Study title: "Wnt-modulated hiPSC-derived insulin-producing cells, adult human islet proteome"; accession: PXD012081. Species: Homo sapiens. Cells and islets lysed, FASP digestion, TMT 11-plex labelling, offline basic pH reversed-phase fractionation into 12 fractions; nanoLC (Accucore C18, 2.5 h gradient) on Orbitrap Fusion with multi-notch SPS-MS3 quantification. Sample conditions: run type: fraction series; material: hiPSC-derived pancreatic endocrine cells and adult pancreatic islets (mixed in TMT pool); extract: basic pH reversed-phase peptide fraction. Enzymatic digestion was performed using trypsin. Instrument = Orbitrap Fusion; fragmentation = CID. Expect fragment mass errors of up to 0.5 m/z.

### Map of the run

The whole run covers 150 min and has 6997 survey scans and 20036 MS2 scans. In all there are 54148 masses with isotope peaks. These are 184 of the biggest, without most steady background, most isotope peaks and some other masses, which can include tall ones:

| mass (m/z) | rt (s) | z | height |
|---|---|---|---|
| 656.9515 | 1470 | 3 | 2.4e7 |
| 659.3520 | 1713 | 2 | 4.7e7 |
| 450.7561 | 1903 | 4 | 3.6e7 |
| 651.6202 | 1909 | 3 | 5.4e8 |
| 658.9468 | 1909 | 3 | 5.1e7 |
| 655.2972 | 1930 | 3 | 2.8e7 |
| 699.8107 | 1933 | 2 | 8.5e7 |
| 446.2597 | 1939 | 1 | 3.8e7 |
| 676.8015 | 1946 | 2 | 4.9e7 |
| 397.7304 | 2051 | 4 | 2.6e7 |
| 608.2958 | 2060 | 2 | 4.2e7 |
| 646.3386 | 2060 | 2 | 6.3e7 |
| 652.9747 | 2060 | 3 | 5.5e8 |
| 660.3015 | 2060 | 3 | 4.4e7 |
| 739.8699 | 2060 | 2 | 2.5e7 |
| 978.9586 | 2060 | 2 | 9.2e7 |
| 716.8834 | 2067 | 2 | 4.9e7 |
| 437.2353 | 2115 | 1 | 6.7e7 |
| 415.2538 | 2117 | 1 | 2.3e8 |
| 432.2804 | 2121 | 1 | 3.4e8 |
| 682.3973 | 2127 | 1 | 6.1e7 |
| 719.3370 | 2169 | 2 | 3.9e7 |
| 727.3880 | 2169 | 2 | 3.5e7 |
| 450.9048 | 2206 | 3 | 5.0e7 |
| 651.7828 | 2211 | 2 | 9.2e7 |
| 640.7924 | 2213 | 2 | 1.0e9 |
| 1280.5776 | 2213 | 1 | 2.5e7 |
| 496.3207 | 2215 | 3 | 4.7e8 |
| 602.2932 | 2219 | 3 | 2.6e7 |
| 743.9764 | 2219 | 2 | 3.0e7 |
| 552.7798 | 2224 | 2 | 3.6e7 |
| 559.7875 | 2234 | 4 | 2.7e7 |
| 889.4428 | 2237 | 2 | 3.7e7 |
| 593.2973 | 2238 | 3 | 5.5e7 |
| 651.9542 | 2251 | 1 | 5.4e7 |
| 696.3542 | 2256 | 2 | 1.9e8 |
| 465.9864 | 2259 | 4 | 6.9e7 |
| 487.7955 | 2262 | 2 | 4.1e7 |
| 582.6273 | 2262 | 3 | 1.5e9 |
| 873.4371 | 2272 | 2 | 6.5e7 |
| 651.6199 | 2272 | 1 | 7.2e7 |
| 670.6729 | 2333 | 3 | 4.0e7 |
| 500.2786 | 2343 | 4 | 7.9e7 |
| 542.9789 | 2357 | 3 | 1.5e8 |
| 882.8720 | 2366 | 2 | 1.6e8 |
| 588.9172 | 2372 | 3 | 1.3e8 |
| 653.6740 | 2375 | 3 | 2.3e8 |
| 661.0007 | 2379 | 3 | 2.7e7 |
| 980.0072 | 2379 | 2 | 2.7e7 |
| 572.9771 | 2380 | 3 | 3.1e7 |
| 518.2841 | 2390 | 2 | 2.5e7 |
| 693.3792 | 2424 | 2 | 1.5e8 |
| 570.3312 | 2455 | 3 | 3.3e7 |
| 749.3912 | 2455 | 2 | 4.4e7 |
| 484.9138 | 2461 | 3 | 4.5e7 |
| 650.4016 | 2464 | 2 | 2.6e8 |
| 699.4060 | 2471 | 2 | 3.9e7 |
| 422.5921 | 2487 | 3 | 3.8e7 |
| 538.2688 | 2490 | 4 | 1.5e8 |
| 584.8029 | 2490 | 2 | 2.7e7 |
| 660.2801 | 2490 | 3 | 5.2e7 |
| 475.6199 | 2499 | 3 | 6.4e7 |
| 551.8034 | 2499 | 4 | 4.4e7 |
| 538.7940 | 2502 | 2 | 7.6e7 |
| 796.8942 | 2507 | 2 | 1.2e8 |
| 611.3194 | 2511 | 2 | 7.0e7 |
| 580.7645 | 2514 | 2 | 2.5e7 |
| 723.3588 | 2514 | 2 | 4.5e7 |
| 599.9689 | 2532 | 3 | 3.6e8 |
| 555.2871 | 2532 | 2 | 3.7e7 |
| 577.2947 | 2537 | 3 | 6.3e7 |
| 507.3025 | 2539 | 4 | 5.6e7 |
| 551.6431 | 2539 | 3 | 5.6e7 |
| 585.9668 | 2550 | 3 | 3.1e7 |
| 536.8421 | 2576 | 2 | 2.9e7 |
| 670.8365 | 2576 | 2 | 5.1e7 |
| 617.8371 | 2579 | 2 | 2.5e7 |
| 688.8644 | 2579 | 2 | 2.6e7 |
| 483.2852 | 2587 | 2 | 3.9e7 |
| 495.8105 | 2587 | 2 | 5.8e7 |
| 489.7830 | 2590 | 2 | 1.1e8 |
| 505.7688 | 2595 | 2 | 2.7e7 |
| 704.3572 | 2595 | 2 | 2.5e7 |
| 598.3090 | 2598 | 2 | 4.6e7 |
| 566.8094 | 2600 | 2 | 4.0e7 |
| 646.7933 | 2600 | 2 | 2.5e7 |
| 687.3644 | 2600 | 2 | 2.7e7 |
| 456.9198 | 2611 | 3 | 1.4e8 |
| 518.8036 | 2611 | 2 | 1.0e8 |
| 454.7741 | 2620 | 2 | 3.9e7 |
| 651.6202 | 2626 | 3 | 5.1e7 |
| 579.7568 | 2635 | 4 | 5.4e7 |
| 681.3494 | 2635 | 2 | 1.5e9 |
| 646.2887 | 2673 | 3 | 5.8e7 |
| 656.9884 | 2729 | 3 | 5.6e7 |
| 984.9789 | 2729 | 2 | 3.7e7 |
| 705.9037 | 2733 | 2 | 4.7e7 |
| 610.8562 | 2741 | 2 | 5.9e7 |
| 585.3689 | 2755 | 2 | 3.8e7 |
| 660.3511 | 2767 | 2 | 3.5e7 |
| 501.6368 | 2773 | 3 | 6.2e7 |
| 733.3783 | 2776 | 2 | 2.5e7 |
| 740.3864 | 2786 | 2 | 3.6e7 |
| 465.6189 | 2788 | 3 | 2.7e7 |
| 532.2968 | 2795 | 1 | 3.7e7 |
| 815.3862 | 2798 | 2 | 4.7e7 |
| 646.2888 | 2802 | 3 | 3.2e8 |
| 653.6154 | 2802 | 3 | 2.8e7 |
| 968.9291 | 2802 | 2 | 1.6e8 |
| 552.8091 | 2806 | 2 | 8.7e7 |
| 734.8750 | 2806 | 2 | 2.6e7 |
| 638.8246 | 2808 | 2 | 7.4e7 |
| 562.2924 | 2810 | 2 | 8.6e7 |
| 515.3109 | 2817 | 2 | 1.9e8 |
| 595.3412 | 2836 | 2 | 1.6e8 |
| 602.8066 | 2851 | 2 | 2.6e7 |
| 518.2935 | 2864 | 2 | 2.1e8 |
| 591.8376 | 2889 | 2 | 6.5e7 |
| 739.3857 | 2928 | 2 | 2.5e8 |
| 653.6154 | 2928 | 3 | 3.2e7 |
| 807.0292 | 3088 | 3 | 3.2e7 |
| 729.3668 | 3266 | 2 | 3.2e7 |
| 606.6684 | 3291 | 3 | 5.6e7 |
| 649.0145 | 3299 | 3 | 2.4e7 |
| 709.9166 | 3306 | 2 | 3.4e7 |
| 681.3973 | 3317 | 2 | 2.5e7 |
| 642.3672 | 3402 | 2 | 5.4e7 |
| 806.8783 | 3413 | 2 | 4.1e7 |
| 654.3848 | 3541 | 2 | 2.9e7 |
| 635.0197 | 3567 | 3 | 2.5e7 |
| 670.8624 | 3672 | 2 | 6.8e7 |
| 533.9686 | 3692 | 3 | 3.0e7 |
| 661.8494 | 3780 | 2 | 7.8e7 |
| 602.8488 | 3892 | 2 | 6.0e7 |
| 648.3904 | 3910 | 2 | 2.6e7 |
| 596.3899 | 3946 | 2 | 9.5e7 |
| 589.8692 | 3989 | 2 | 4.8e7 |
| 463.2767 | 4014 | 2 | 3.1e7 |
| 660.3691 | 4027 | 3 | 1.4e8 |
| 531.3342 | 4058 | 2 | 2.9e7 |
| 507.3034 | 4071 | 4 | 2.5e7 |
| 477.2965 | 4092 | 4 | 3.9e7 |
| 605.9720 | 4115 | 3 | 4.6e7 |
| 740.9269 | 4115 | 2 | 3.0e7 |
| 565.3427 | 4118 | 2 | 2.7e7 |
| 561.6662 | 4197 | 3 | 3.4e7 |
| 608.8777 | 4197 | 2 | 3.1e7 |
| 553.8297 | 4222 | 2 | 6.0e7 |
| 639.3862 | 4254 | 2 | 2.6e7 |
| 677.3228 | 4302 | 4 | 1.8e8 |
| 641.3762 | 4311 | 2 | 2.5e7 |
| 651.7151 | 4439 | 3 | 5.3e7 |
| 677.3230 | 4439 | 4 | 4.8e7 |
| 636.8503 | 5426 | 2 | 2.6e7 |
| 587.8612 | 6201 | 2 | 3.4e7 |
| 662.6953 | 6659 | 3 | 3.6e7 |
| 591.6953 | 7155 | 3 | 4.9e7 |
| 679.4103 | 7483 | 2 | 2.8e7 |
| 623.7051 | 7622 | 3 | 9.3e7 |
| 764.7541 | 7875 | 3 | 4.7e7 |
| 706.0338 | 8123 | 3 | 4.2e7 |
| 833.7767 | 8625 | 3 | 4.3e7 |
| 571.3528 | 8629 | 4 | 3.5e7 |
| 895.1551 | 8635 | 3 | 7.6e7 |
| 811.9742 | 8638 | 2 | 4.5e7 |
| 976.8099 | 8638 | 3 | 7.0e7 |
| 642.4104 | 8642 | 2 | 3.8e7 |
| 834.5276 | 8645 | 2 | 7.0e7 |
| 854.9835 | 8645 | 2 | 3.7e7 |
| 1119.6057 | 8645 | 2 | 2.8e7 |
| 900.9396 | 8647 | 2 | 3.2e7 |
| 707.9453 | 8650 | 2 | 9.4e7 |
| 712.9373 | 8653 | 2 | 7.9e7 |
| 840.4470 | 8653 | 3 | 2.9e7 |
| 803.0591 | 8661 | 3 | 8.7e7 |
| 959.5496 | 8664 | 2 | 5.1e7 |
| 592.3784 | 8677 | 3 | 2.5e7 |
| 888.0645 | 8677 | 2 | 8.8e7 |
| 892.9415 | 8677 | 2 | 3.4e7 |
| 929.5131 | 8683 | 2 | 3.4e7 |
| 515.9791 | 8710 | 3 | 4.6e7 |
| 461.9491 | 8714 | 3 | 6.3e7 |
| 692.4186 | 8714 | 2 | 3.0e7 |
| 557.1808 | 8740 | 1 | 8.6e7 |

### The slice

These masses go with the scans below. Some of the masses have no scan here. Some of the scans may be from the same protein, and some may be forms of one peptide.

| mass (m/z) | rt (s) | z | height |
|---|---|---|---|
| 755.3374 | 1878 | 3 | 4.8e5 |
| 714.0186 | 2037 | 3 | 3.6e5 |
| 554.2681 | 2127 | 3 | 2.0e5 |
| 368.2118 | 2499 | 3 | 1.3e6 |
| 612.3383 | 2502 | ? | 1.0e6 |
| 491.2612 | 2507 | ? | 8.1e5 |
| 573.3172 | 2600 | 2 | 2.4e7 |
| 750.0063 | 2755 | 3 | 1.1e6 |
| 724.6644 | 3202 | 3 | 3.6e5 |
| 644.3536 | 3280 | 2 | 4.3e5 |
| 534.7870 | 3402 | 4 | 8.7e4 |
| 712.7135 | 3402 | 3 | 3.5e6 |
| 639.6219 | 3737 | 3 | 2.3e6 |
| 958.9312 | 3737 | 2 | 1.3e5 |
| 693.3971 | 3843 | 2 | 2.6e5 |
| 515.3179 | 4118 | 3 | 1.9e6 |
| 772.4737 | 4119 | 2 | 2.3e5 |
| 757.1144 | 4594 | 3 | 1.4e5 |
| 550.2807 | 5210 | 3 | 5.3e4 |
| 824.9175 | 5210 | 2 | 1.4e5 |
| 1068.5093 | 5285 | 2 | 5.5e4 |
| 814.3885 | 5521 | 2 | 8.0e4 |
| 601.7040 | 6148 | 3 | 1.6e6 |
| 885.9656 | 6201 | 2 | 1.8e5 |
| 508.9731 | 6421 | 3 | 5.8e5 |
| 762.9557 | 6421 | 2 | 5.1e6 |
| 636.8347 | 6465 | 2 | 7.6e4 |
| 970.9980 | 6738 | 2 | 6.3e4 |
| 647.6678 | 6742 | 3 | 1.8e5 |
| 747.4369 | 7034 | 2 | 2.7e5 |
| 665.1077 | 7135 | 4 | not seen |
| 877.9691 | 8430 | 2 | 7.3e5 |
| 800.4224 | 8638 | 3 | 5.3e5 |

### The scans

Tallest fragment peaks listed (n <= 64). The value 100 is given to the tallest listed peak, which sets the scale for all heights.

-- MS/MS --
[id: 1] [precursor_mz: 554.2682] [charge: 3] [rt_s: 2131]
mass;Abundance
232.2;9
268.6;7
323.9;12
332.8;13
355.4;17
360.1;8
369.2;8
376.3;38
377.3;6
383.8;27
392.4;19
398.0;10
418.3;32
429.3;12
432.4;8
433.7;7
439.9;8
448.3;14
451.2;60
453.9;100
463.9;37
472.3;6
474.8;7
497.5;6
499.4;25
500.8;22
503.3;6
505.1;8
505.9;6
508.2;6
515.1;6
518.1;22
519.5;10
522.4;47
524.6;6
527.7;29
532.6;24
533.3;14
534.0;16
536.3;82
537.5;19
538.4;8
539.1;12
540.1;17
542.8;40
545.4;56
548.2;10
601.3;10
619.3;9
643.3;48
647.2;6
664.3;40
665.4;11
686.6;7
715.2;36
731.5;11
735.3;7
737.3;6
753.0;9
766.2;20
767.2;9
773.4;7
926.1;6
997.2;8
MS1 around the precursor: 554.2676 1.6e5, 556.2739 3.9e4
Marked peaks:
376.3,y1 +K(+229.16)
536.3,y2 +C(+57.02)
268.6,y2²⁺
664.3,y3 +Q
332.8,y3²⁺
735.3,y4 +A
448.3,y5²⁺ +C(+57.02)
619.3,b3 +(+229.16)-EPY
766.2,b4 +M(+15.99)
383.8,b4²⁺
463.9,b5²⁺ +C(+57.02)
499.4,b6²⁺ +A
643.3,b8²⁺ +QC(+57.02)
647.2,y3-NH3
601.3,b3-H2O
377.3,y1 M+1
537.5,y2 M+1
665.4,y3 M+1
767.2,b4 M+1
Assignment: (+229.16)-EPYM(+15.99)C(+57.02)AQC(+57.02)K(+229.16)
Confidence: 99%
Source protein: Transcriptional repressor p66-alpha (GATAD2A, Q86YP4)

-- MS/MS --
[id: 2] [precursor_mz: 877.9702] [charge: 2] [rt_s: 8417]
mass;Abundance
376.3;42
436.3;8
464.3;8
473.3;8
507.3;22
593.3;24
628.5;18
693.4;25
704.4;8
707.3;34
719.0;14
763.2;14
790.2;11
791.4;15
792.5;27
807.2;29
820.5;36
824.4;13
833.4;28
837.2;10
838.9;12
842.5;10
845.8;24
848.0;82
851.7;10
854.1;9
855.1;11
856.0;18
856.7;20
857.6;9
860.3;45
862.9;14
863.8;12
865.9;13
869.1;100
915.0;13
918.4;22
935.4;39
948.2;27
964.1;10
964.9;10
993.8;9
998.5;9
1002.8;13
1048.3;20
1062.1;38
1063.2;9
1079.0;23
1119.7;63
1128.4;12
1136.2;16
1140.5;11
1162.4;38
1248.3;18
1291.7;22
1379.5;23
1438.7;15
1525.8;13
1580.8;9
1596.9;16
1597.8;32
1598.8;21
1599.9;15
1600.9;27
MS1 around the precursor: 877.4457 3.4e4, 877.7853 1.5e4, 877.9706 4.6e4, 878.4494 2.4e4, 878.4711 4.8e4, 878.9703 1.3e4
Marked peaks:
376.3,y1 +K(+229.16)
507.3,y2 +M
693.4,y3 +W
807.2,y4 +N
935.4,y5 +Q
1048.3,y6 +I
1162.4,y7 +N
1291.7,y8 +E
1438.7,y9 +F
464.3,b2 +(+229.16)-SF
593.3,b3 +E
707.3,b4 +N
820.5,b5 +I
1379.5,b9
918.4,y5-NH3
436.3,a2
869.1,precursor-H2O²⁺
Assignment: (+229.16)-SFENIQNWMK(+229.16)
Confidence: 99%
Source protein: Ras-related protein Rab-13 (RAB13, P51153)

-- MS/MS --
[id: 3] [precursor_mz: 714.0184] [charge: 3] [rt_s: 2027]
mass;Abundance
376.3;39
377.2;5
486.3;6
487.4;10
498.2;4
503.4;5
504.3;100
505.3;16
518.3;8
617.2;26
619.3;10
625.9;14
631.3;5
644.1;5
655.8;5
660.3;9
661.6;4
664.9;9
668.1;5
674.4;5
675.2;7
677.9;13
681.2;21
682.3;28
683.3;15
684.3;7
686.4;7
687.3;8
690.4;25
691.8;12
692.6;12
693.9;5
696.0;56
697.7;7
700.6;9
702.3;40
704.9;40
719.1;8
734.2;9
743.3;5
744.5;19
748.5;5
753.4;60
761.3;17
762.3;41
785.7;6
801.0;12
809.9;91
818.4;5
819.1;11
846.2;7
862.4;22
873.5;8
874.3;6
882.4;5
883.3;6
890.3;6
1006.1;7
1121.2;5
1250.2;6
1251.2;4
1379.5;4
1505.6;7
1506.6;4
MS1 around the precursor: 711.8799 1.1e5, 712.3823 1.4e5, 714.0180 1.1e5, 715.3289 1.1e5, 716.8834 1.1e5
Marked peaks:
376.3,y1 +K(+229.16)
504.3,y2 +Q
761.3,y12²⁺
518.3,b3 +(+229.16)-NSS
619.3,b4 +T
734.2,b5 +D
862.4,b6 +Q
625.9,b10²⁺
1379.5,b11 +E
690.4,b11²⁺
762.3,b13²⁺ +GS
819.1,b14²⁺ +L
486.3,y2-H2O
686.4,y4-H2O
744.5,y5-NH3
873.5,y6-NH3
681.2,b11-H2O²⁺
1505.6,b13-H2O
753.4,b13-H2O²⁺
809.9,b14-H2O²⁺
377.2,y1 M+1
505.3,y2 M+1
Assignment: (+229.16)-NSSTDQGSDEEGSLQK(+229.16)
Confidence: 99%
Source protein: General transcription factor 3C polypeptide 1 (GTF3C1, Q12789)

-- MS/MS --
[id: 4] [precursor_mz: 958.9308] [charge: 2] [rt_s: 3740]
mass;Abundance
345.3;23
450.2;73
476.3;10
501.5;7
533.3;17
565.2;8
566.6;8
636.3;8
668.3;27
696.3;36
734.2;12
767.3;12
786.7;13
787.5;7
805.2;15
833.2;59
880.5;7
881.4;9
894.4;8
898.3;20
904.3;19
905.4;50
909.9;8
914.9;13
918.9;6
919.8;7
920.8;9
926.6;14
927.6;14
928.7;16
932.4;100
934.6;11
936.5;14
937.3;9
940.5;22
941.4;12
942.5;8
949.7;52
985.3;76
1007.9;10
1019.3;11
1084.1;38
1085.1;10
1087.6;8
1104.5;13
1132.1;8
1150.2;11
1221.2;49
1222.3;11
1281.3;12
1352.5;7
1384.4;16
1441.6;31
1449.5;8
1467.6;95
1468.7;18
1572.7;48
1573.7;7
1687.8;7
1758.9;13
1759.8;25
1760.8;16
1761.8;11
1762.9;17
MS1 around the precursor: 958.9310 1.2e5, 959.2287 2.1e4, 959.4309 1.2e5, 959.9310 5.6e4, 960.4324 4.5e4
Marked peaks:
450.2,y4
565.2,y5 +D
636.3,y6 +A
767.3,y7 +M
898.3,y8 +M
985.3,y9 +S
1084.1,y10 +V
1221.2,y11 +H
1384.4,y12 +Y
1441.6,y13 +G
1572.7,y14 +M
786.7,y14²⁺
345.3,b1 +(+229.16)-D
476.3,b2 +M
533.3,b3 +G
696.3,b4 +Y
833.2,b5 +H
932.4,b6 +V
1019.3,b7 +S
1281.3,b9 +MM
1352.5,b10 +A
1467.6,b11 +D
734.2,b11²⁺
880.5,y8-H2O
1449.5,b11-H2O
668.3,a4
805.2,a5
904.3,a6
949.7,precursor-H2O²⁺
1085.1,y10 M+1
1222.3,y11 M+1
1468.7,b11 M+1
1573.7,y14 M+1
Assignment: (+229.16)-DMGYHVSMMADSTSR
Confidence: 99%
Source protein: V-type proton ATPase catalytic subunit A (ATP6V1A, P38606)

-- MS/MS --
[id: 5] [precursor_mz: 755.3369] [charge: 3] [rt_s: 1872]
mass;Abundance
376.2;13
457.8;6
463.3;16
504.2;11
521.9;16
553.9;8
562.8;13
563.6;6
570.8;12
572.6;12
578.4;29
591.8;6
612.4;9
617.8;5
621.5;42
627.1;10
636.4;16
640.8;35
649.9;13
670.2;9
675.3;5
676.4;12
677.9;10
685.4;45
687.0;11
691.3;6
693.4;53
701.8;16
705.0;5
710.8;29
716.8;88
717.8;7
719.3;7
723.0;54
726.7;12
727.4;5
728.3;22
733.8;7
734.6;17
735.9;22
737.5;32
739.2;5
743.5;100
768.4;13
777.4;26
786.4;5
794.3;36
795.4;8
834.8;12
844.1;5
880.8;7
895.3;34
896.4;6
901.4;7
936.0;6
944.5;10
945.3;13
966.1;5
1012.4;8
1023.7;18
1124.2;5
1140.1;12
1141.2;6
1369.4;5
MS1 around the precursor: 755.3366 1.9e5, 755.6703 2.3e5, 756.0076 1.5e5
Marked peaks:
376.2,y1 +K(+229.16)
463.3,y2 +S
578.4,y3 +D
693.4,y4 +D
794.3,y5 +T
895.3,y6 +T
1023.7,y8 +GA
562.8,y9²⁺ +T
627.1,y10²⁺ +Q
880.8,y14²⁺
504.2,b2 +(+229.16)-NC(+57.02)
768.4,b4 +PS(+79.97)
1012.4,b6 +PM(+15.99)
570.8,b7²⁺ +Q
621.5,b8²⁺ +T
649.9,b9²⁺ +G
1369.4,b10 +A
685.4,b10²⁺
735.9,b11²⁺ +T
786.4,b12²⁺ +T
844.1,b13²⁺ +D
901.4,b14²⁺ +D
945.3,b15²⁺ +S
675.3,y4-H2O
553.9,y9-H2O²⁺
617.8,y10-H2O²⁺
691.3,y11-H2O²⁺
670.2,b4-H3PO4
572.6,b8-H3PO4²⁺
612.4,b8-H2O²⁺
640.8,b9-H2O²⁺
636.4,b10-H3PO4²⁺
687.0,b11-H3PO4²⁺
726.7,b11-H2O²⁺
737.5,b12-H3PO4²⁺
834.8,b13-H2O²⁺
936.0,b15-H2O²⁺
676.4,y4-NH3 or b10-H2O²⁺
777.4,y5-NH3 or b12-H2O²⁺
723.0,precursor-H3PO4³⁺
795.4,y5 M+1
896.4,y6 M+1
Assignment: (+229.16)-NC(+57.02)PS(+79.97)PM(+15.99)QTGATTDDSK(+229.16)
Confidence: 65%
Other candidates: (+229.16)-NC(+57.02)PS(+79.97)P(+15.99)MQTGATTDDSK(+229.16) (confidence 25%); (+229.16)-NC(+57.02)P(+15.99)S(+79.97)PMQTGATTDDSK(+229.16) (confidence 5%)
Source protein: ELAV-like protein 4 (ELAVL4, P26378)

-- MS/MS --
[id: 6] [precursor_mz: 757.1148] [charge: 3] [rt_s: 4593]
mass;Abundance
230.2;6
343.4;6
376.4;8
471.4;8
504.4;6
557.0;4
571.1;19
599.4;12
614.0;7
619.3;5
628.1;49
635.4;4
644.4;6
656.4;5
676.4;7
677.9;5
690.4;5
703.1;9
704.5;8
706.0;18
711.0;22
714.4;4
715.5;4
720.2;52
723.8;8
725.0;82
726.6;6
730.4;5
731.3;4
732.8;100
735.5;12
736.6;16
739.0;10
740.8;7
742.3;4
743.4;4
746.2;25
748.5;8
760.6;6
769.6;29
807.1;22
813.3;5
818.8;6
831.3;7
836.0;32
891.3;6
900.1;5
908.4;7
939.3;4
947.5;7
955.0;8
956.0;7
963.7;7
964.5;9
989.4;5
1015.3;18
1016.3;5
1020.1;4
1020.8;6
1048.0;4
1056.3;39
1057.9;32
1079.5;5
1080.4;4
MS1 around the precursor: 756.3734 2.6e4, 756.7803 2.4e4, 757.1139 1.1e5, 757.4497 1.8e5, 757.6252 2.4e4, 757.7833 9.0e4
Marked peaks:
376.4,y1 +K(+229.16)
504.4,y2 +Q
635.4,y3 +M
836.0,y11²⁺
900.1,y12²⁺ +Q
964.5,y13²⁺ +Q
343.4,b1 +(+229.16)-I
471.4,b2 +Q
599.4,b3 +Q
571.1,b6²⁺ +PSK(+229.16)
628.1,b7²⁺ +N
676.4,b8²⁺ +P
720.2,b9²⁺ +S
769.6,b10²⁺ +V
715.5,y4-NH3
955.0,y13-H2O²⁺
711.0,b9-H2O²⁺
Assignment: (+229.16)-IQQPSK(+229.16)NPSVPMQK(+229.16)
Confidence: 99%
Source protein: Glycylpeptide N-tetradecanoyltransferase 2 (NMT2, O60551)

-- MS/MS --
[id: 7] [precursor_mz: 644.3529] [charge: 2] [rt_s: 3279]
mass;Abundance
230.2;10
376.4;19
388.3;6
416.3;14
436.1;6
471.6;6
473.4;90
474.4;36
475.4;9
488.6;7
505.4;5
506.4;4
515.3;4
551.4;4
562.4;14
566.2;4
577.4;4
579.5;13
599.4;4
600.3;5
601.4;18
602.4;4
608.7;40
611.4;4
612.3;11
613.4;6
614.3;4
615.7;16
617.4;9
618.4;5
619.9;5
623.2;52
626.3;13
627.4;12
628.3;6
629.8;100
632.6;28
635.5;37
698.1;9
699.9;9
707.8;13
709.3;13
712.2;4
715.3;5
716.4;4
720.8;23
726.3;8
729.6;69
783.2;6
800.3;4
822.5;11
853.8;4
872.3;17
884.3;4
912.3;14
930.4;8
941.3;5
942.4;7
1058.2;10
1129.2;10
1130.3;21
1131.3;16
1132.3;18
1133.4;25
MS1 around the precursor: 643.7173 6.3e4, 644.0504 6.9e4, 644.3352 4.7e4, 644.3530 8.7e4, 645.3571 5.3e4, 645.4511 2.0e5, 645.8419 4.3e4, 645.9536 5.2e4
Marked peaks:
376.4,y1 +K(+229.16)
505.4,y2 +E
562.4,y3 +G
709.3,y4 +F
872.3,y5 +Y
416.3,b2 +(+229.16)-GE
579.5,b3 +Y
726.3,b4 +F
912.3,b6 +GE
388.3,a2
551.4,a3
635.5,precursor-H2O²⁺
Assignment: (+229.16)-GEYFGEK(+229.16)
Confidence: 90%
Source protein: cGMP-dependent protein kinase 2 (PRKG2, Q13237)

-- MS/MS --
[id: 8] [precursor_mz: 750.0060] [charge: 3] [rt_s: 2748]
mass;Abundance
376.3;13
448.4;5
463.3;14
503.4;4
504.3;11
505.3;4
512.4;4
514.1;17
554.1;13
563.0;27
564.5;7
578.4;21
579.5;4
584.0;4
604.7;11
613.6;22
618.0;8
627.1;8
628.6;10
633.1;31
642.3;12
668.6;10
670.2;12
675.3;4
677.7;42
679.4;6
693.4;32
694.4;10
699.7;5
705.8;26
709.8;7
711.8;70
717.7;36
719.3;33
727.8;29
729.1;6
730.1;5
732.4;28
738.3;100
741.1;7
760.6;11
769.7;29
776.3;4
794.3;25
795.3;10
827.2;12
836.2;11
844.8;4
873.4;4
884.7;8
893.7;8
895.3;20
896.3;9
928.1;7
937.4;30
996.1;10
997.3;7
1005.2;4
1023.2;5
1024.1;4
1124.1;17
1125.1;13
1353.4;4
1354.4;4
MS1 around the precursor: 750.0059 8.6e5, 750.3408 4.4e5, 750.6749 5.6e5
Marked peaks:
376.3,y1 +K(+229.16)
463.3,y2 +S
578.4,y3 +D
693.4,y4 +D
794.3,y5 +T
895.3,y6 +T
448.4,y6²⁺
512.4,y8²⁺ +GA
563.0,y9²⁺ +T
627.1,y10²⁺ +Q
741.1,y12²⁺ +PM
504.3,b2 +(+229.16)-NC(+57.02)
613.6,b8²⁺
1353.4,b10 +GA
677.7,b10²⁺
727.8,b11²⁺ +T
836.2,b13²⁺ +TD
893.7,b14²⁺ +D
675.3,y4-H2O
776.3,y5-H2O
503.4,y8-H2O²⁺
670.2,b4-H3PO4
564.5,b8-H3PO4²⁺
633.1,b9-H2O²⁺
628.6,b10-H3PO4²⁺
717.7,precursor-H3PO4³⁺
505.3,b2 M+1
579.5,y3 M+1
694.4,y4 M+1
795.3,y5 M+1
896.3,y6 M+1
1354.4,b10 M+1
Assignment: (+229.16)-NC(+57.02)PS(+79.97)PMQTGATTDDSK(+229.16)
Confidence: 95%
Source protein: ELAV-like protein 4 (ELAVL4, P26378)

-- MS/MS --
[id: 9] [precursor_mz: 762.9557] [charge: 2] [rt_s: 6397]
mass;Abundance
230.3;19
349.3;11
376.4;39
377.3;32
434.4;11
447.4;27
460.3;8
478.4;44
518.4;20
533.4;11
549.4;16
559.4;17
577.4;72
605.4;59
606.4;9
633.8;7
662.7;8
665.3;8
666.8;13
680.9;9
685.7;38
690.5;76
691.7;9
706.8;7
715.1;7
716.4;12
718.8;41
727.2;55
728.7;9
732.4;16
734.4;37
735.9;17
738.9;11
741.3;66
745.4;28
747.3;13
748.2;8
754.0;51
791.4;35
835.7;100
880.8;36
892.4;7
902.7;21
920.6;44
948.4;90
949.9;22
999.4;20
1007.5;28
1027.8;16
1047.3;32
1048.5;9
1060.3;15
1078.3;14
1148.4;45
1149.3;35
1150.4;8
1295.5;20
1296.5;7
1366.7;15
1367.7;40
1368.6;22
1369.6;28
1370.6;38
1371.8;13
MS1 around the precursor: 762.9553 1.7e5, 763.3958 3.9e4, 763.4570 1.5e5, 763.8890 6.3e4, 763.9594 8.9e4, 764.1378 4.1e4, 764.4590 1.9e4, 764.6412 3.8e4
Marked peaks:
376.4,y1 +K(+229.16)
447.4,y2 +A
518.4,y3 +A
605.4,y4 +S
734.4,y5 +E
835.7,y6 +T
948.4,y7 +L
1047.3,y8 +V
1148.4,y9 +T
478.4,b2 +(+229.16)-FT
577.4,b3 +V
690.5,b4 +L
791.4,b5 +T
920.6,b6 +E
1007.5,b7 +S
716.4,y5-H2O
460.3,b2-H2O
559.4,b3-H2O
902.7,b6-H2O
349.3,a1
549.4,a3
892.4,a6
754.0,precursor-H2O²⁺
606.4,y4 M+1
1048.5,y8 M+1
1149.3,y9 M+1
Assignment: (+229.16)-FTVLTESAAK(+229.16)
Confidence: 99%
Source protein: Neurofilament light polypeptide (NEFL, P07196)

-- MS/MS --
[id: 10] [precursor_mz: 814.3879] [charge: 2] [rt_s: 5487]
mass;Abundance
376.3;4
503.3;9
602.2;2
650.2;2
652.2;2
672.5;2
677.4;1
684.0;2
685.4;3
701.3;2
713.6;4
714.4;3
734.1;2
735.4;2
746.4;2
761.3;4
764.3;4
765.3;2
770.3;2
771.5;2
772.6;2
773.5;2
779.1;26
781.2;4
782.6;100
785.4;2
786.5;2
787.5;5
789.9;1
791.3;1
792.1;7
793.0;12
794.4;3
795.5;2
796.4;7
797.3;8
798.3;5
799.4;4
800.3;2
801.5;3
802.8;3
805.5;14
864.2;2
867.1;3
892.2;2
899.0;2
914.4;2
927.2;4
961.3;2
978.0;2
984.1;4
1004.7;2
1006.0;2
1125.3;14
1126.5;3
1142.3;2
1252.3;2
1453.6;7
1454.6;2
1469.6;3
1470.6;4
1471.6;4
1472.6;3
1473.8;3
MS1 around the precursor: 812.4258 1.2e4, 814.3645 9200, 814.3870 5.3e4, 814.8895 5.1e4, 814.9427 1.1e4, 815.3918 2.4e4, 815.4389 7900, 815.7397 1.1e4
Marked peaks:
701.3,y6
864.2,y7 +Y
1125.3,y9 +FN
503.3,b3 +(+229.16)-GTD
650.2,b4 +F
764.3,b5 +N
927.2,b6 +Y
1453.6,b11
805.5,precursor-H2O²⁺
765.3,b5 M+1
1454.6,b11 M+1
Assignment: (+229.16)-GTDFNYGPWADR
Confidence: 99%
Source protein: Bridge-like lipid transfer protein family member 1 (BLTP1, Q2LD37)

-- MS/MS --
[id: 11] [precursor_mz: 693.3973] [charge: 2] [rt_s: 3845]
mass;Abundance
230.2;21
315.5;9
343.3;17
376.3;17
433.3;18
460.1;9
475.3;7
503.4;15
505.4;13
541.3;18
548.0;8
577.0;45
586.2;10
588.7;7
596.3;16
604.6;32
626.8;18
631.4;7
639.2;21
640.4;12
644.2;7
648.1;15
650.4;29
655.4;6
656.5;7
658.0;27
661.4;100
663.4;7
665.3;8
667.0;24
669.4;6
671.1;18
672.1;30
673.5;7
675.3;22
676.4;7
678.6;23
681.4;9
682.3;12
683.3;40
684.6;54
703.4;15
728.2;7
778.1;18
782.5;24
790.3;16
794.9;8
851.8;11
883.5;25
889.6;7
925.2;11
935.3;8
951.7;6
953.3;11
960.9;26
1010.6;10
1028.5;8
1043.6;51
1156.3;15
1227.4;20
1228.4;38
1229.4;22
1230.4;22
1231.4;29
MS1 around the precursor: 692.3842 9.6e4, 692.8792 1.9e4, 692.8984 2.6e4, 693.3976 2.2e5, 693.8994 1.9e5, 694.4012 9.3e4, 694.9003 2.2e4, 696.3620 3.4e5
Marked peaks:
376.3,y1 +K(+229.16)
433.3,y2 +G
596.3,y3 +Y
683.3,y4 +S
782.5,y5 +V
883.5,y6 +T
1043.6,y7 +C(+57.02)
343.3,b1 +(+229.16)-L
503.4,b2 +C(+57.02)
703.4,b4 +TV
790.3,b5 +S
1010.6,b7 +YG
665.3,y4-H2O
475.3,a2
684.6,precursor-H2O²⁺
Assignment: (+229.16)-LC(+57.02)TVSYGK(+229.16)
Confidence: 99%
Source protein: General transcription and DNA repair factor IIH helicase/translocase subunit XPB (ERCC3, P19447)

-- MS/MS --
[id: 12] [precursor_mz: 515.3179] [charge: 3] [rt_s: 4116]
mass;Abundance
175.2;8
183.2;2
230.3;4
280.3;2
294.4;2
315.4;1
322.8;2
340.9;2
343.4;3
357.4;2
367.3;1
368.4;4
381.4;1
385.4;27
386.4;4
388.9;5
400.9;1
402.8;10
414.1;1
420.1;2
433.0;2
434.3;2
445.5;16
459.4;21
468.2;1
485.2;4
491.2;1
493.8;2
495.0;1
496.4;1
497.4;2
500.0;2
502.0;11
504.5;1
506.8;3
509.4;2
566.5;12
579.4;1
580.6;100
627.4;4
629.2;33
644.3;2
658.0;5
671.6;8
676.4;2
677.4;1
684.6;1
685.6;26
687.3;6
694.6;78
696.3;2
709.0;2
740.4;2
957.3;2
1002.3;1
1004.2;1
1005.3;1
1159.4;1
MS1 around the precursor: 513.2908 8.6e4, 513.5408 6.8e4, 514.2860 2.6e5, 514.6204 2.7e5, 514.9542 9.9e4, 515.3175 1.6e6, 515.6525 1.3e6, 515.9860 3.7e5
Marked peaks:
175.2,y1 +R
385.4,y3 +PI
627.4,y5 +LE
740.4,y6 +L
294.4,b1²⁺ +(+229.16)-K(+229.16)
644.3,b2 +G
402.8,b3²⁺ +C(+57.02)
459.4,b4²⁺ +L
580.6,b6²⁺ +LE
629.2,b7²⁺ +P
685.6,b8²⁺ +I
368.4,y3-NH3
497.4,y4-NH3
386.4,y3 M+1
Assignment: (+229.16)-K(+229.16)GC(+57.02)LLEPIR
Confidence: 99%
Source protein: Laminin subunit alpha-1 (LAMA1, P25391)

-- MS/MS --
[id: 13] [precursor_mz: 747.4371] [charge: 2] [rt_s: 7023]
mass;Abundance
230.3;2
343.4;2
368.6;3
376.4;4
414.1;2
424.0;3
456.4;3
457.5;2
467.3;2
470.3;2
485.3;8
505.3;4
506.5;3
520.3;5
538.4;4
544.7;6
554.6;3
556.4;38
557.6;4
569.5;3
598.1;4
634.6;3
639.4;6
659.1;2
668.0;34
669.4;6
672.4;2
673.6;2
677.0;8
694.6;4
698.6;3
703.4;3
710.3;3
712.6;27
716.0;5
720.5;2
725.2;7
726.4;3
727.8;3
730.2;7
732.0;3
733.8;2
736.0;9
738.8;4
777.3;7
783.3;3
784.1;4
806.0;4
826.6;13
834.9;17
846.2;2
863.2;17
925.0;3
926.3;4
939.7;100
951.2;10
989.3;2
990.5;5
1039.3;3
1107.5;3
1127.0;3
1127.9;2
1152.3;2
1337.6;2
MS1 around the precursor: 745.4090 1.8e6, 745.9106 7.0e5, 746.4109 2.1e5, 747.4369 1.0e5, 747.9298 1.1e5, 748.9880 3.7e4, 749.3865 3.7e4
Marked peaks:
505.3,y2 +EK(+229.16)
343.4,b1 +(+229.16)-L
456.4,b2 +L
569.5,b3 +L
Assignment: (+229.16)-LLLSSMDEK(+229.16)
Confidence: 85%
Source protein: Integrin alpha-9 (ITGA9, Q13797)

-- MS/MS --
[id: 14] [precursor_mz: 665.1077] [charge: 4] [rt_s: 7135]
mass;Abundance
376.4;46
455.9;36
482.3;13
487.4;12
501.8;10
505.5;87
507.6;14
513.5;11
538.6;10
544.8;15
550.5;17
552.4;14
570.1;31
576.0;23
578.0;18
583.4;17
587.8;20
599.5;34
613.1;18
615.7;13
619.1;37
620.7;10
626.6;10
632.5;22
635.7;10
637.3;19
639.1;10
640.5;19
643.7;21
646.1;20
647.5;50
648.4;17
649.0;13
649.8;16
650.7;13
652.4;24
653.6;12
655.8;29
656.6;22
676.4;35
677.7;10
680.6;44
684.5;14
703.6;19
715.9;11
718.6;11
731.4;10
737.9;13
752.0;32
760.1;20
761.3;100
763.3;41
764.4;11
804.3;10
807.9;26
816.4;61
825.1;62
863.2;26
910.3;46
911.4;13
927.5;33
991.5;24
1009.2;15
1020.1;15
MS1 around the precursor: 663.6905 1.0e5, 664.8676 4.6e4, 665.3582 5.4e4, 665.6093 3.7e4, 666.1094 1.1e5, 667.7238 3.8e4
Marked peaks:
376.4,y1 +K(+229.16)
619.1,y3 +NE
676.4,y4 +G
804.3,y5 +Q
825.1,y10²⁺
763.3,b5
910.3,b6 +F
570.1,b8²⁺ +VE
684.5,b10²⁺ +ND
863.2,b11²⁺ +K(+229.16)
927.5,b12²⁺ +E
1020.1,b14²⁺ +QG
505.5,y2 or b7²⁺
991.5,b13²⁺ or b7-H2O
764.4,b5 M+1
911.4,b6 M+1
Assignment: (+229.16)-TAFVDFVENDK(+229.16)EQGNEK(+229.16)
Confidence: 99%
Source protein: Transcription factor COE2 (EBF2, Q9HAK2)

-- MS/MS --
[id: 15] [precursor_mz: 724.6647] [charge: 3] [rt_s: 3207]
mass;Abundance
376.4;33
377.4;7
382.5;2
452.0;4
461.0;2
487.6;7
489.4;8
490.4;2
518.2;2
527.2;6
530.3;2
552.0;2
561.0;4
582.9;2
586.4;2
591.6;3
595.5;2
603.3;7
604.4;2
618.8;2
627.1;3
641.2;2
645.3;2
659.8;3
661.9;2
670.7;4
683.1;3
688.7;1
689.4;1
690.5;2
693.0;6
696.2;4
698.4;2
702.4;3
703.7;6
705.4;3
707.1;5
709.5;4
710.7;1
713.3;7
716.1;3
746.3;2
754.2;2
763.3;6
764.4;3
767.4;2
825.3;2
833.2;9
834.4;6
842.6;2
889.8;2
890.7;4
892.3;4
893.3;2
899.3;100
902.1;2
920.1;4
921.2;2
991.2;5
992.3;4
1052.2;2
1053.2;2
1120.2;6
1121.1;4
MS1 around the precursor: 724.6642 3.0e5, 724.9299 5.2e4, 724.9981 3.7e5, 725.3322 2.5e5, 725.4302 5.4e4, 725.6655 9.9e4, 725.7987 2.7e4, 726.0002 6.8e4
Marked peaks:
376.4,y1 +K(+229.16)
603.3,y3 +NI
763.3,y4 +C(+57.02)
892.3,y5 +E
530.3,b4
645.3,b5 +D
702.4,b6 +G
833.2,b7 +M
899.3,b15²⁺
746.3,y4-NH3
377.4,y1 M+1
604.4,y3 M+1
834.4,b7 M+1
893.3,y5 M+1
Assignment: (+229.16)-DGGADGMSAEC(+57.02)EC(+57.02)NIK(+229.16)
Confidence: 99%
Source protein: Desmoglein-1 (DSG1, Q02413), a common contaminant

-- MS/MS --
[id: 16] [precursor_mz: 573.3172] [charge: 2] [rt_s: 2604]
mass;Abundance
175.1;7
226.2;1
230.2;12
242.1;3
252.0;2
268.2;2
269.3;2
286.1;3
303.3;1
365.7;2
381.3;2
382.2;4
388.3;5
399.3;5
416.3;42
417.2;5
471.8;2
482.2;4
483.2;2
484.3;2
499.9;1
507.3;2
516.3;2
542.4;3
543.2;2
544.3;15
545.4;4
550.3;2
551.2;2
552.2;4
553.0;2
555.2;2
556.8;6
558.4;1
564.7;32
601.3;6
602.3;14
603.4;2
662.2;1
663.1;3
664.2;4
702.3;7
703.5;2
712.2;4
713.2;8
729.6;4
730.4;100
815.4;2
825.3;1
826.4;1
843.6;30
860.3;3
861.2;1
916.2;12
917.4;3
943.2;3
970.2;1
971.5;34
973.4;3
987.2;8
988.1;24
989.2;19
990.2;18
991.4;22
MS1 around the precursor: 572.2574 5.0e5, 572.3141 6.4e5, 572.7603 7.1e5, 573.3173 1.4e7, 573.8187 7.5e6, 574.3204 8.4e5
Marked peaks:
175.1,y1 +R
602.3,y5
730.4,y6 +Q
365.7,y6²⁺
544.3,b2 +(+229.16)-WQ
601.3,b3 +G
843.6,b5 +EL
971.5,b6 +Q
286.1,y2-NH3
399.3,y3-NH3
388.3,a1
516.3,a2
416.3,y3 or b1
564.7,precursor-H2O²⁺
603.4,y5 M+1
Assignment: (+229.16)-WQGELQR
Confidence: 99%
Source protein: General transcription factor 3C polypeptide 1 (GTF3C1, Q12789)

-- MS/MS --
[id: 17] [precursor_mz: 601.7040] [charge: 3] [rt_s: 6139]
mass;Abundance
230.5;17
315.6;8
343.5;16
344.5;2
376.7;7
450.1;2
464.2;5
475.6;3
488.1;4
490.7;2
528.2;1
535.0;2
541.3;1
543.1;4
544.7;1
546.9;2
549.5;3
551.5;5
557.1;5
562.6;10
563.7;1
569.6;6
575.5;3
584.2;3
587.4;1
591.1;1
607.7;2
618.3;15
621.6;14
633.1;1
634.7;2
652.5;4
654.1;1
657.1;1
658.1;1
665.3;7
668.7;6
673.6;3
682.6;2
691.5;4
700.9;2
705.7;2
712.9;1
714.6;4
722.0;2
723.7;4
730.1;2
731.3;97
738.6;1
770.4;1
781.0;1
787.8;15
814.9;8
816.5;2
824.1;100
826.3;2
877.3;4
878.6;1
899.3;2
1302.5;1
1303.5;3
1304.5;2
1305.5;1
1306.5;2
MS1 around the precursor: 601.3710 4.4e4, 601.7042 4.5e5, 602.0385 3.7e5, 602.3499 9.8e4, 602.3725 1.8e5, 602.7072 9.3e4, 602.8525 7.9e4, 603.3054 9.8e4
Marked peaks:
475.6,y2 +VK(+229.16)
562.6,y3 +S
691.5,y4 +E
618.3,y6²⁺ +K(+229.16)W
682.6,y7²⁺ +E
731.3,y8²⁺ +P
488.1,y8³⁺
343.5,b1 +(+229.16)-L
569.6,b3 +PE
464.2,b4²⁺ +K(+229.16)
557.1,b5²⁺ +W
621.6,b6²⁺ +E
665.3,b7²⁺ +S
714.6,b8²⁺ +V
551.5,b3-H2O
705.7,b8-H2O²⁺
315.6,a1
563.7,y3 M+1
Assignment: (+229.16)-LPEK(+229.16)WESVK(+229.16)
Confidence: 99%
Source protein: Ribosomal L1 domain-containing protein 1 (RSL1D1, O76021)

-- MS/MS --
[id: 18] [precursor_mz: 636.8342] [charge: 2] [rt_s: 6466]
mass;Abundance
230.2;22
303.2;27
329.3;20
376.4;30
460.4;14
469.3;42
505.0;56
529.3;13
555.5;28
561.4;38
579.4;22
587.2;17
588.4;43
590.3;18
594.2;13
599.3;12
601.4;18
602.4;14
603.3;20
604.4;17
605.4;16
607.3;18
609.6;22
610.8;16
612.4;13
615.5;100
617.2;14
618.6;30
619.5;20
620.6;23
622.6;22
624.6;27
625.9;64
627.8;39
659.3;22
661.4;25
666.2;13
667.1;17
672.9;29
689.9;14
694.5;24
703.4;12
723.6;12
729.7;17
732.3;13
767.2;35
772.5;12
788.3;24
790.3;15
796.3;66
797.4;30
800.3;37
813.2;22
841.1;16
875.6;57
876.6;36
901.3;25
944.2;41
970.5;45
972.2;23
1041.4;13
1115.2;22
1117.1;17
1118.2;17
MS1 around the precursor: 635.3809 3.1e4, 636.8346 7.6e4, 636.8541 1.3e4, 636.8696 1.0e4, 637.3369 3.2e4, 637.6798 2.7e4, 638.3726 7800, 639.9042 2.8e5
Marked peaks:
303.2,y3 +AGR
666.2,y6 +SFE
813.2,y7 +F
944.2,y8 +M
329.3,b1 +(+229.16)-V
460.4,b2 +M
607.3,b3 +F
694.5,b4 +S
970.5,b6 +FE
1041.4,b7 +A
579.4,y5 or a3
627.8,precursor-H2O²⁺
Assignment: (+229.16)-VMFSFEAGR
Confidence: 99%
Source protein: Docking protein 1 (DOK1, Q99704)

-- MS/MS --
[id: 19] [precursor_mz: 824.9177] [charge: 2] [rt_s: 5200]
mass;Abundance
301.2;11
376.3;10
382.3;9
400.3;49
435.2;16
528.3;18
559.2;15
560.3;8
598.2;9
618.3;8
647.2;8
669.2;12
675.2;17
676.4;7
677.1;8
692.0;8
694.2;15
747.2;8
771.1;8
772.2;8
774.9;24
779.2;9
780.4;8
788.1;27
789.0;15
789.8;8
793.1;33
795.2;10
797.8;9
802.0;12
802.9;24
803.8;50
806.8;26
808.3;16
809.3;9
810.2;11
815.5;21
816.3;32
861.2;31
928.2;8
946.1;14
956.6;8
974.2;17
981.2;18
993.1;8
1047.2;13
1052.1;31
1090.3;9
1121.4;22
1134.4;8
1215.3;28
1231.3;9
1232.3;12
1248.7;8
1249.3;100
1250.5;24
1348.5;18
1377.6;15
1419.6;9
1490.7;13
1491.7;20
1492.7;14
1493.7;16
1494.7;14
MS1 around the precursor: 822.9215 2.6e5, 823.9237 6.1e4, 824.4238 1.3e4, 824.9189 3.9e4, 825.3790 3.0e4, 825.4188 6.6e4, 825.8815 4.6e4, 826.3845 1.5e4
Marked peaks:
788.1,y6
974.2,y8 +GE
1121.4,y9 +F
1249.3,y10 +Q
1348.5,y11 +V
301.2,b1 +(+229.16)-A
528.3,b3 +VQ
675.2,b4 +F
861.2,b6 +GE
1047.2,b7 +W
1134.4,b8 +S
1377.6,b10 +DQ
771.1,y6-NH3
647.2,a4
400.3,b2 or y3
1231.3,b9-H2O or y10-H2O
1232.3,y10-NH3 or b9-NH3
815.5,precursor-H2O²⁺
789.0,y6 M+1
1250.5,y10 M+1
Assignment: (+229.16)-AVQFGEWSDQPR
Confidence: 99%
Source protein: Lysine-specific demethylase 9 (RSBN1, Q5VWQ0)

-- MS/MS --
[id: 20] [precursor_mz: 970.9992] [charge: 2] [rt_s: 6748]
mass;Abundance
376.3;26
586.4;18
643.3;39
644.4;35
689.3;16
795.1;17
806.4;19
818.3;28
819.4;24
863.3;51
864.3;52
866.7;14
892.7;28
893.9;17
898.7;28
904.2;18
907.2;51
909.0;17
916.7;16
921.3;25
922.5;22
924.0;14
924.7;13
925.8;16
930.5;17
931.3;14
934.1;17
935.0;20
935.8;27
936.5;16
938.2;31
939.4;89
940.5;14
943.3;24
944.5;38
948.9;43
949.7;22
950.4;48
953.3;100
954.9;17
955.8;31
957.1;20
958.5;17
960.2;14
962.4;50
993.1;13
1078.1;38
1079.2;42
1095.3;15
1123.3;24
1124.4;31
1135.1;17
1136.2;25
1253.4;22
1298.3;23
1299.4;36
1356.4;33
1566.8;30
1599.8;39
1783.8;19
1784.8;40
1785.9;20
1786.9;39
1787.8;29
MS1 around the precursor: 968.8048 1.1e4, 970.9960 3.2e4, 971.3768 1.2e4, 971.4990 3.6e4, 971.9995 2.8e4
Marked peaks:
376.3,y1 +K(+229.16)
586.4,y3 +PL
643.3,y4 +G
806.4,y5 +Y
863.3,y6 +G
1123.3,y8 +ME
689.3,b4
818.3,b5 +E
1078.1,b7 +ME
1135.1,b8 +G
1298.3,b9 +Y
921.3,a6
Assignment: (+229.16)-LGC(+57.02)EEMEGYGPLK(+229.16)
Confidence: 99%
Source protein: 3-phosphoinositide-dependent protein kinase 1 (PDPK1, O15530) (or a close relative)

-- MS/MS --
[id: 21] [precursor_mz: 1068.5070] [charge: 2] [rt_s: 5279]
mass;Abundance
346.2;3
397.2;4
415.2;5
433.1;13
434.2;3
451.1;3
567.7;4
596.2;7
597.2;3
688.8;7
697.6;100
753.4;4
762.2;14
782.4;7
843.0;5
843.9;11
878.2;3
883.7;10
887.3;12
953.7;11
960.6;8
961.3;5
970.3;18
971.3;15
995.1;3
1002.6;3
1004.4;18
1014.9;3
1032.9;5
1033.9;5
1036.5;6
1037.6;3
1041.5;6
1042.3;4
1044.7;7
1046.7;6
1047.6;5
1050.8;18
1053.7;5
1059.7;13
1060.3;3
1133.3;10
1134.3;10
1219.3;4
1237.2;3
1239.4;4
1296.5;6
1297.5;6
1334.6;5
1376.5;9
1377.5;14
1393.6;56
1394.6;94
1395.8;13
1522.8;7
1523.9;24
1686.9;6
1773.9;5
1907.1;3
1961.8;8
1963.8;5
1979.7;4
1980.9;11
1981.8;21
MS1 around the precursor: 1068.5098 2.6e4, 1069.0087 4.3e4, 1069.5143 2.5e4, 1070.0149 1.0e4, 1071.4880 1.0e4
Marked peaks:
782.4,y4
970.3,y6 +ST
1133.3,y7 +Y
1296.5,y8 +Y
1393.6,y9 +P
697.6,y9²⁺
1522.8,y10 +E
762.2,y10²⁺
887.3,y12²⁺ +SY
960.6,y13²⁺ +F
1004.4,y14²⁺ +S
451.1,b4
1961.8,b14
1376.5,y9-NH3
433.1,b4-H2O
596.2,b5-H2O
1059.7,precursor-H2O²⁺
434.2,b4-H2O M+1
597.2,b5-H2O M+1
1297.5,y8 M+1
Assignment: (+42.01)-SSFSYEPYYSTSYK(+229.16)R
Confidence: 99%
Source protein: Neurofilament light polypeptide (NEFL, P07196)

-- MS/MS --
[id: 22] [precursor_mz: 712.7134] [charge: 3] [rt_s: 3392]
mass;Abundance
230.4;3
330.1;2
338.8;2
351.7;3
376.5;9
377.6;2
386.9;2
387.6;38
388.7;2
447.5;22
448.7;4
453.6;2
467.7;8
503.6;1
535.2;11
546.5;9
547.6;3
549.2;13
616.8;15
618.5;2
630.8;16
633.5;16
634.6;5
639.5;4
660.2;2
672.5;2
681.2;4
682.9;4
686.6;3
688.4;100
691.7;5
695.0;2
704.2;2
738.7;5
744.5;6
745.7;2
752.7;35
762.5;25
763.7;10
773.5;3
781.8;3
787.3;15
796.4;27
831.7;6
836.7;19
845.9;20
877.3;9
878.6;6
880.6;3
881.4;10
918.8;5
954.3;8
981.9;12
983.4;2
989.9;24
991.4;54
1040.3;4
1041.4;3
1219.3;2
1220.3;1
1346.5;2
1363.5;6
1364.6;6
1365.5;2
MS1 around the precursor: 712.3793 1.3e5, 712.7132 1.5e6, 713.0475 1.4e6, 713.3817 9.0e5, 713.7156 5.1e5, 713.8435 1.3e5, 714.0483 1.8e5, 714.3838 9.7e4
Marked peaks:
376.5,y1 +K(+229.16)
447.5,y2 +A
546.5,y3 +V
633.5,y4 +S
762.5,y5 +E
918.8,y11²⁺
773.5,b3 +(+229.16)-AK(+229.16)D
387.6,b3²⁺
549.2,b5²⁺ +C(+57.02)Y
630.8,b6²⁺ +Y
752.7,b8²⁺ +DE
796.4,b9²⁺ +S
845.9,b10²⁺ +V
744.5,y5-H2O
836.7,b10-H2O²⁺
787.3,b9-H2O²⁺ or b9-NH3²⁺
377.6,y1 M+1
448.7,y2 M+1
547.6,y3 M+1
634.6,y4 M+1
Assignment: (+229.16)-AK(+229.16)DC(+57.02)YYDESVAK(+229.16)
Confidence: 99%
Source protein: Laminin subunit alpha-1 (LAMA1, P25391)

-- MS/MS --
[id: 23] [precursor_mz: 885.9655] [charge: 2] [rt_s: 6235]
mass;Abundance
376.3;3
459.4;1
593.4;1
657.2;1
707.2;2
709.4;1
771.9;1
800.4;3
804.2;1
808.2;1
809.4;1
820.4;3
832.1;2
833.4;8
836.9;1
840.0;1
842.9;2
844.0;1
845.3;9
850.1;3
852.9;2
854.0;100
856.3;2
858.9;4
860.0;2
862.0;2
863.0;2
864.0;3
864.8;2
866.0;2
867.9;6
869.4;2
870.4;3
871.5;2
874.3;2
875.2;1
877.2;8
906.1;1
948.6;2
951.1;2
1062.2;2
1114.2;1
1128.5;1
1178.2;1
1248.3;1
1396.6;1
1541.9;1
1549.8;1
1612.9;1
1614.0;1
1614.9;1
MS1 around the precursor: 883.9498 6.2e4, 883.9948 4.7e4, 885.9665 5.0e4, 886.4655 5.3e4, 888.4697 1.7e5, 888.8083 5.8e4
Marked peaks:
376.3,y1 +K(+229.16)
820.4,b5
948.6,b6 +Q
Assignment: (+229.16)-SFENIQNWM(+15.99)K(+229.16)
Confidence: 90%
Source protein: Ras-related protein Rab-13 (RAB13, P51153)

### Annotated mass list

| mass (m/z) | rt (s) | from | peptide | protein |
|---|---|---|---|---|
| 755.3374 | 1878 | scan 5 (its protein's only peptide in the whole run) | (+229.16)-NC(+57.02)PS(+79.97)PM(+15.99)QTGATTDDSK(+229.16) (site uncertain) | ELAVL4 (rests on one peptide) |
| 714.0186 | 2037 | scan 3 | (+229.16)-NSSTDQGSDEEGSLQK(+229.16) | GTF3C1 |
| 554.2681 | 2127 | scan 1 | (+229.16)-EPYM(+15.99)C(+57.02)AQC(+57.02)K(+229.16) | GATAD2A |
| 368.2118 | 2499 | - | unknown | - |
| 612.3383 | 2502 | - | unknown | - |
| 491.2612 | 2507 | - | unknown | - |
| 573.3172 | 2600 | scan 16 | (+229.16)-WQGELQR | GTF3C1 |
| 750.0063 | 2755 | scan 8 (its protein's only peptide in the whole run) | (+229.16)-NC(+57.02)PS(+79.97)PMQTGATTDDSK(+229.16) | ELAVL4 (rests on one peptide) |
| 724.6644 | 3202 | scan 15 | (+229.16)-DGGADGMSAEC(+57.02)EC(+57.02)NIK(+229.16) | DSG1, a contaminant |
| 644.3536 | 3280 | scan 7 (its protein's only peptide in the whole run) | (+229.16)-GEYFGEK(+229.16) | PRKG2 (rests on one peptide) |
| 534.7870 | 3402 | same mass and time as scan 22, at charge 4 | (+229.16)-AK(+229.16)DC(+57.02)YYDESVAK(+229.16) | LAMA1 |
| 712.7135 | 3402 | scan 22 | (+229.16)-AK(+229.16)DC(+57.02)YYDESVAK(+229.16) | LAMA1 |
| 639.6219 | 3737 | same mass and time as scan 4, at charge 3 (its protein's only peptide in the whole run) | (+229.16)-DMGYHVSMMADSTSR | ATP6V1A (rests on one peptide) |
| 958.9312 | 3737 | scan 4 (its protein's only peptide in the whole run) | (+229.16)-DMGYHVSMMADSTSR | ATP6V1A (rests on one peptide) |
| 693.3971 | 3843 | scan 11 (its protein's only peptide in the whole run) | (+229.16)-LC(+57.02)TVSYGK(+229.16) | ERCC3 (rests on one peptide) |
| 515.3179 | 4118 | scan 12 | (+229.16)-K(+229.16)GC(+57.02)LLEPIR | LAMA1 |
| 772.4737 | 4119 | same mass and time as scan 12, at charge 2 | (+229.16)-K(+229.16)GC(+57.02)LLEPIR | LAMA1 |
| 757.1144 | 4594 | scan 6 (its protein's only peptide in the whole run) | (+229.16)-IQQPSK(+229.16)NPSVPMQK(+229.16) | NMT2 (rests on one peptide) |
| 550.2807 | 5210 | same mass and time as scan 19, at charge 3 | (+229.16)-AVQFGEWSDQPR | RSBN1 |
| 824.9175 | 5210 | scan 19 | (+229.16)-AVQFGEWSDQPR | RSBN1 |
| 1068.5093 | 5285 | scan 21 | (+42.01)-SSFSYEPYYSTSYK(+229.16)R | NEFL |
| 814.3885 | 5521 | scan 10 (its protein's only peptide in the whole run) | (+229.16)-GTDFNYGPWADR | BLTP1 (rests on one peptide) |
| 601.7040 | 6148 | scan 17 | (+229.16)-LPEK(+229.16)WESVK(+229.16) | RSL1D1 |
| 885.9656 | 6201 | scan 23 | (+229.16)-SFENIQNWM(+15.99)K(+229.16) | RAB13 |
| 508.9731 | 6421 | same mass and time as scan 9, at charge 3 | (+229.16)-FTVLTESAAK(+229.16) | NEFL |
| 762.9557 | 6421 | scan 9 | (+229.16)-FTVLTESAAK(+229.16) | NEFL |
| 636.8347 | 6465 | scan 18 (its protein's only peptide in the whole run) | (+229.16)-VMFSFEAGR | DOK1 (rests on one peptide) |
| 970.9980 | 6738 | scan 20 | (+229.16)-LGC(+57.02)EEMEGYGPLK(+229.16) | PDPK1 (or a close relative) |
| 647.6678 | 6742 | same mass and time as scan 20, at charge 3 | (+229.16)-LGC(+57.02)EEMEGYGPLK(+229.16) | PDPK1 (or a close relative) |
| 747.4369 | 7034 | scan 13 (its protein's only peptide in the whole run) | (+229.16)-LLLSSMDEK(+229.16) | ITGA9 (rests on one peptide) |
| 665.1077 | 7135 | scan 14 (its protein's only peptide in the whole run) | (+229.16)-TAFVDFVENDK(+229.16)EQGNEK(+229.16) | EBF2 (rests on one peptide) |
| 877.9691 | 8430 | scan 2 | (+229.16)-SFENIQNWMK(+229.16) | RAB13 |
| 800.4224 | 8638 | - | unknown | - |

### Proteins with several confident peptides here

- Scans 3 and 16: 2 peptides of General transcription factor 3C polypeptide 1 (GTF3C1, Q12789). These scans cover residues 189-195 and 1061-1076 of its 2109 residues.
- Scans 9 and 21: 2 peptides of Neurofilament light polypeptide (NEFL, P07196). These scans cover residues 2-16 and 284-293 of its 543 residues.
- Scans 12 and 22: 2 peptides of Laminin subunit alpha-1 (LAMA1, P25391). These scans cover residues 333-344 and 2479-2487 of its 3075 residues.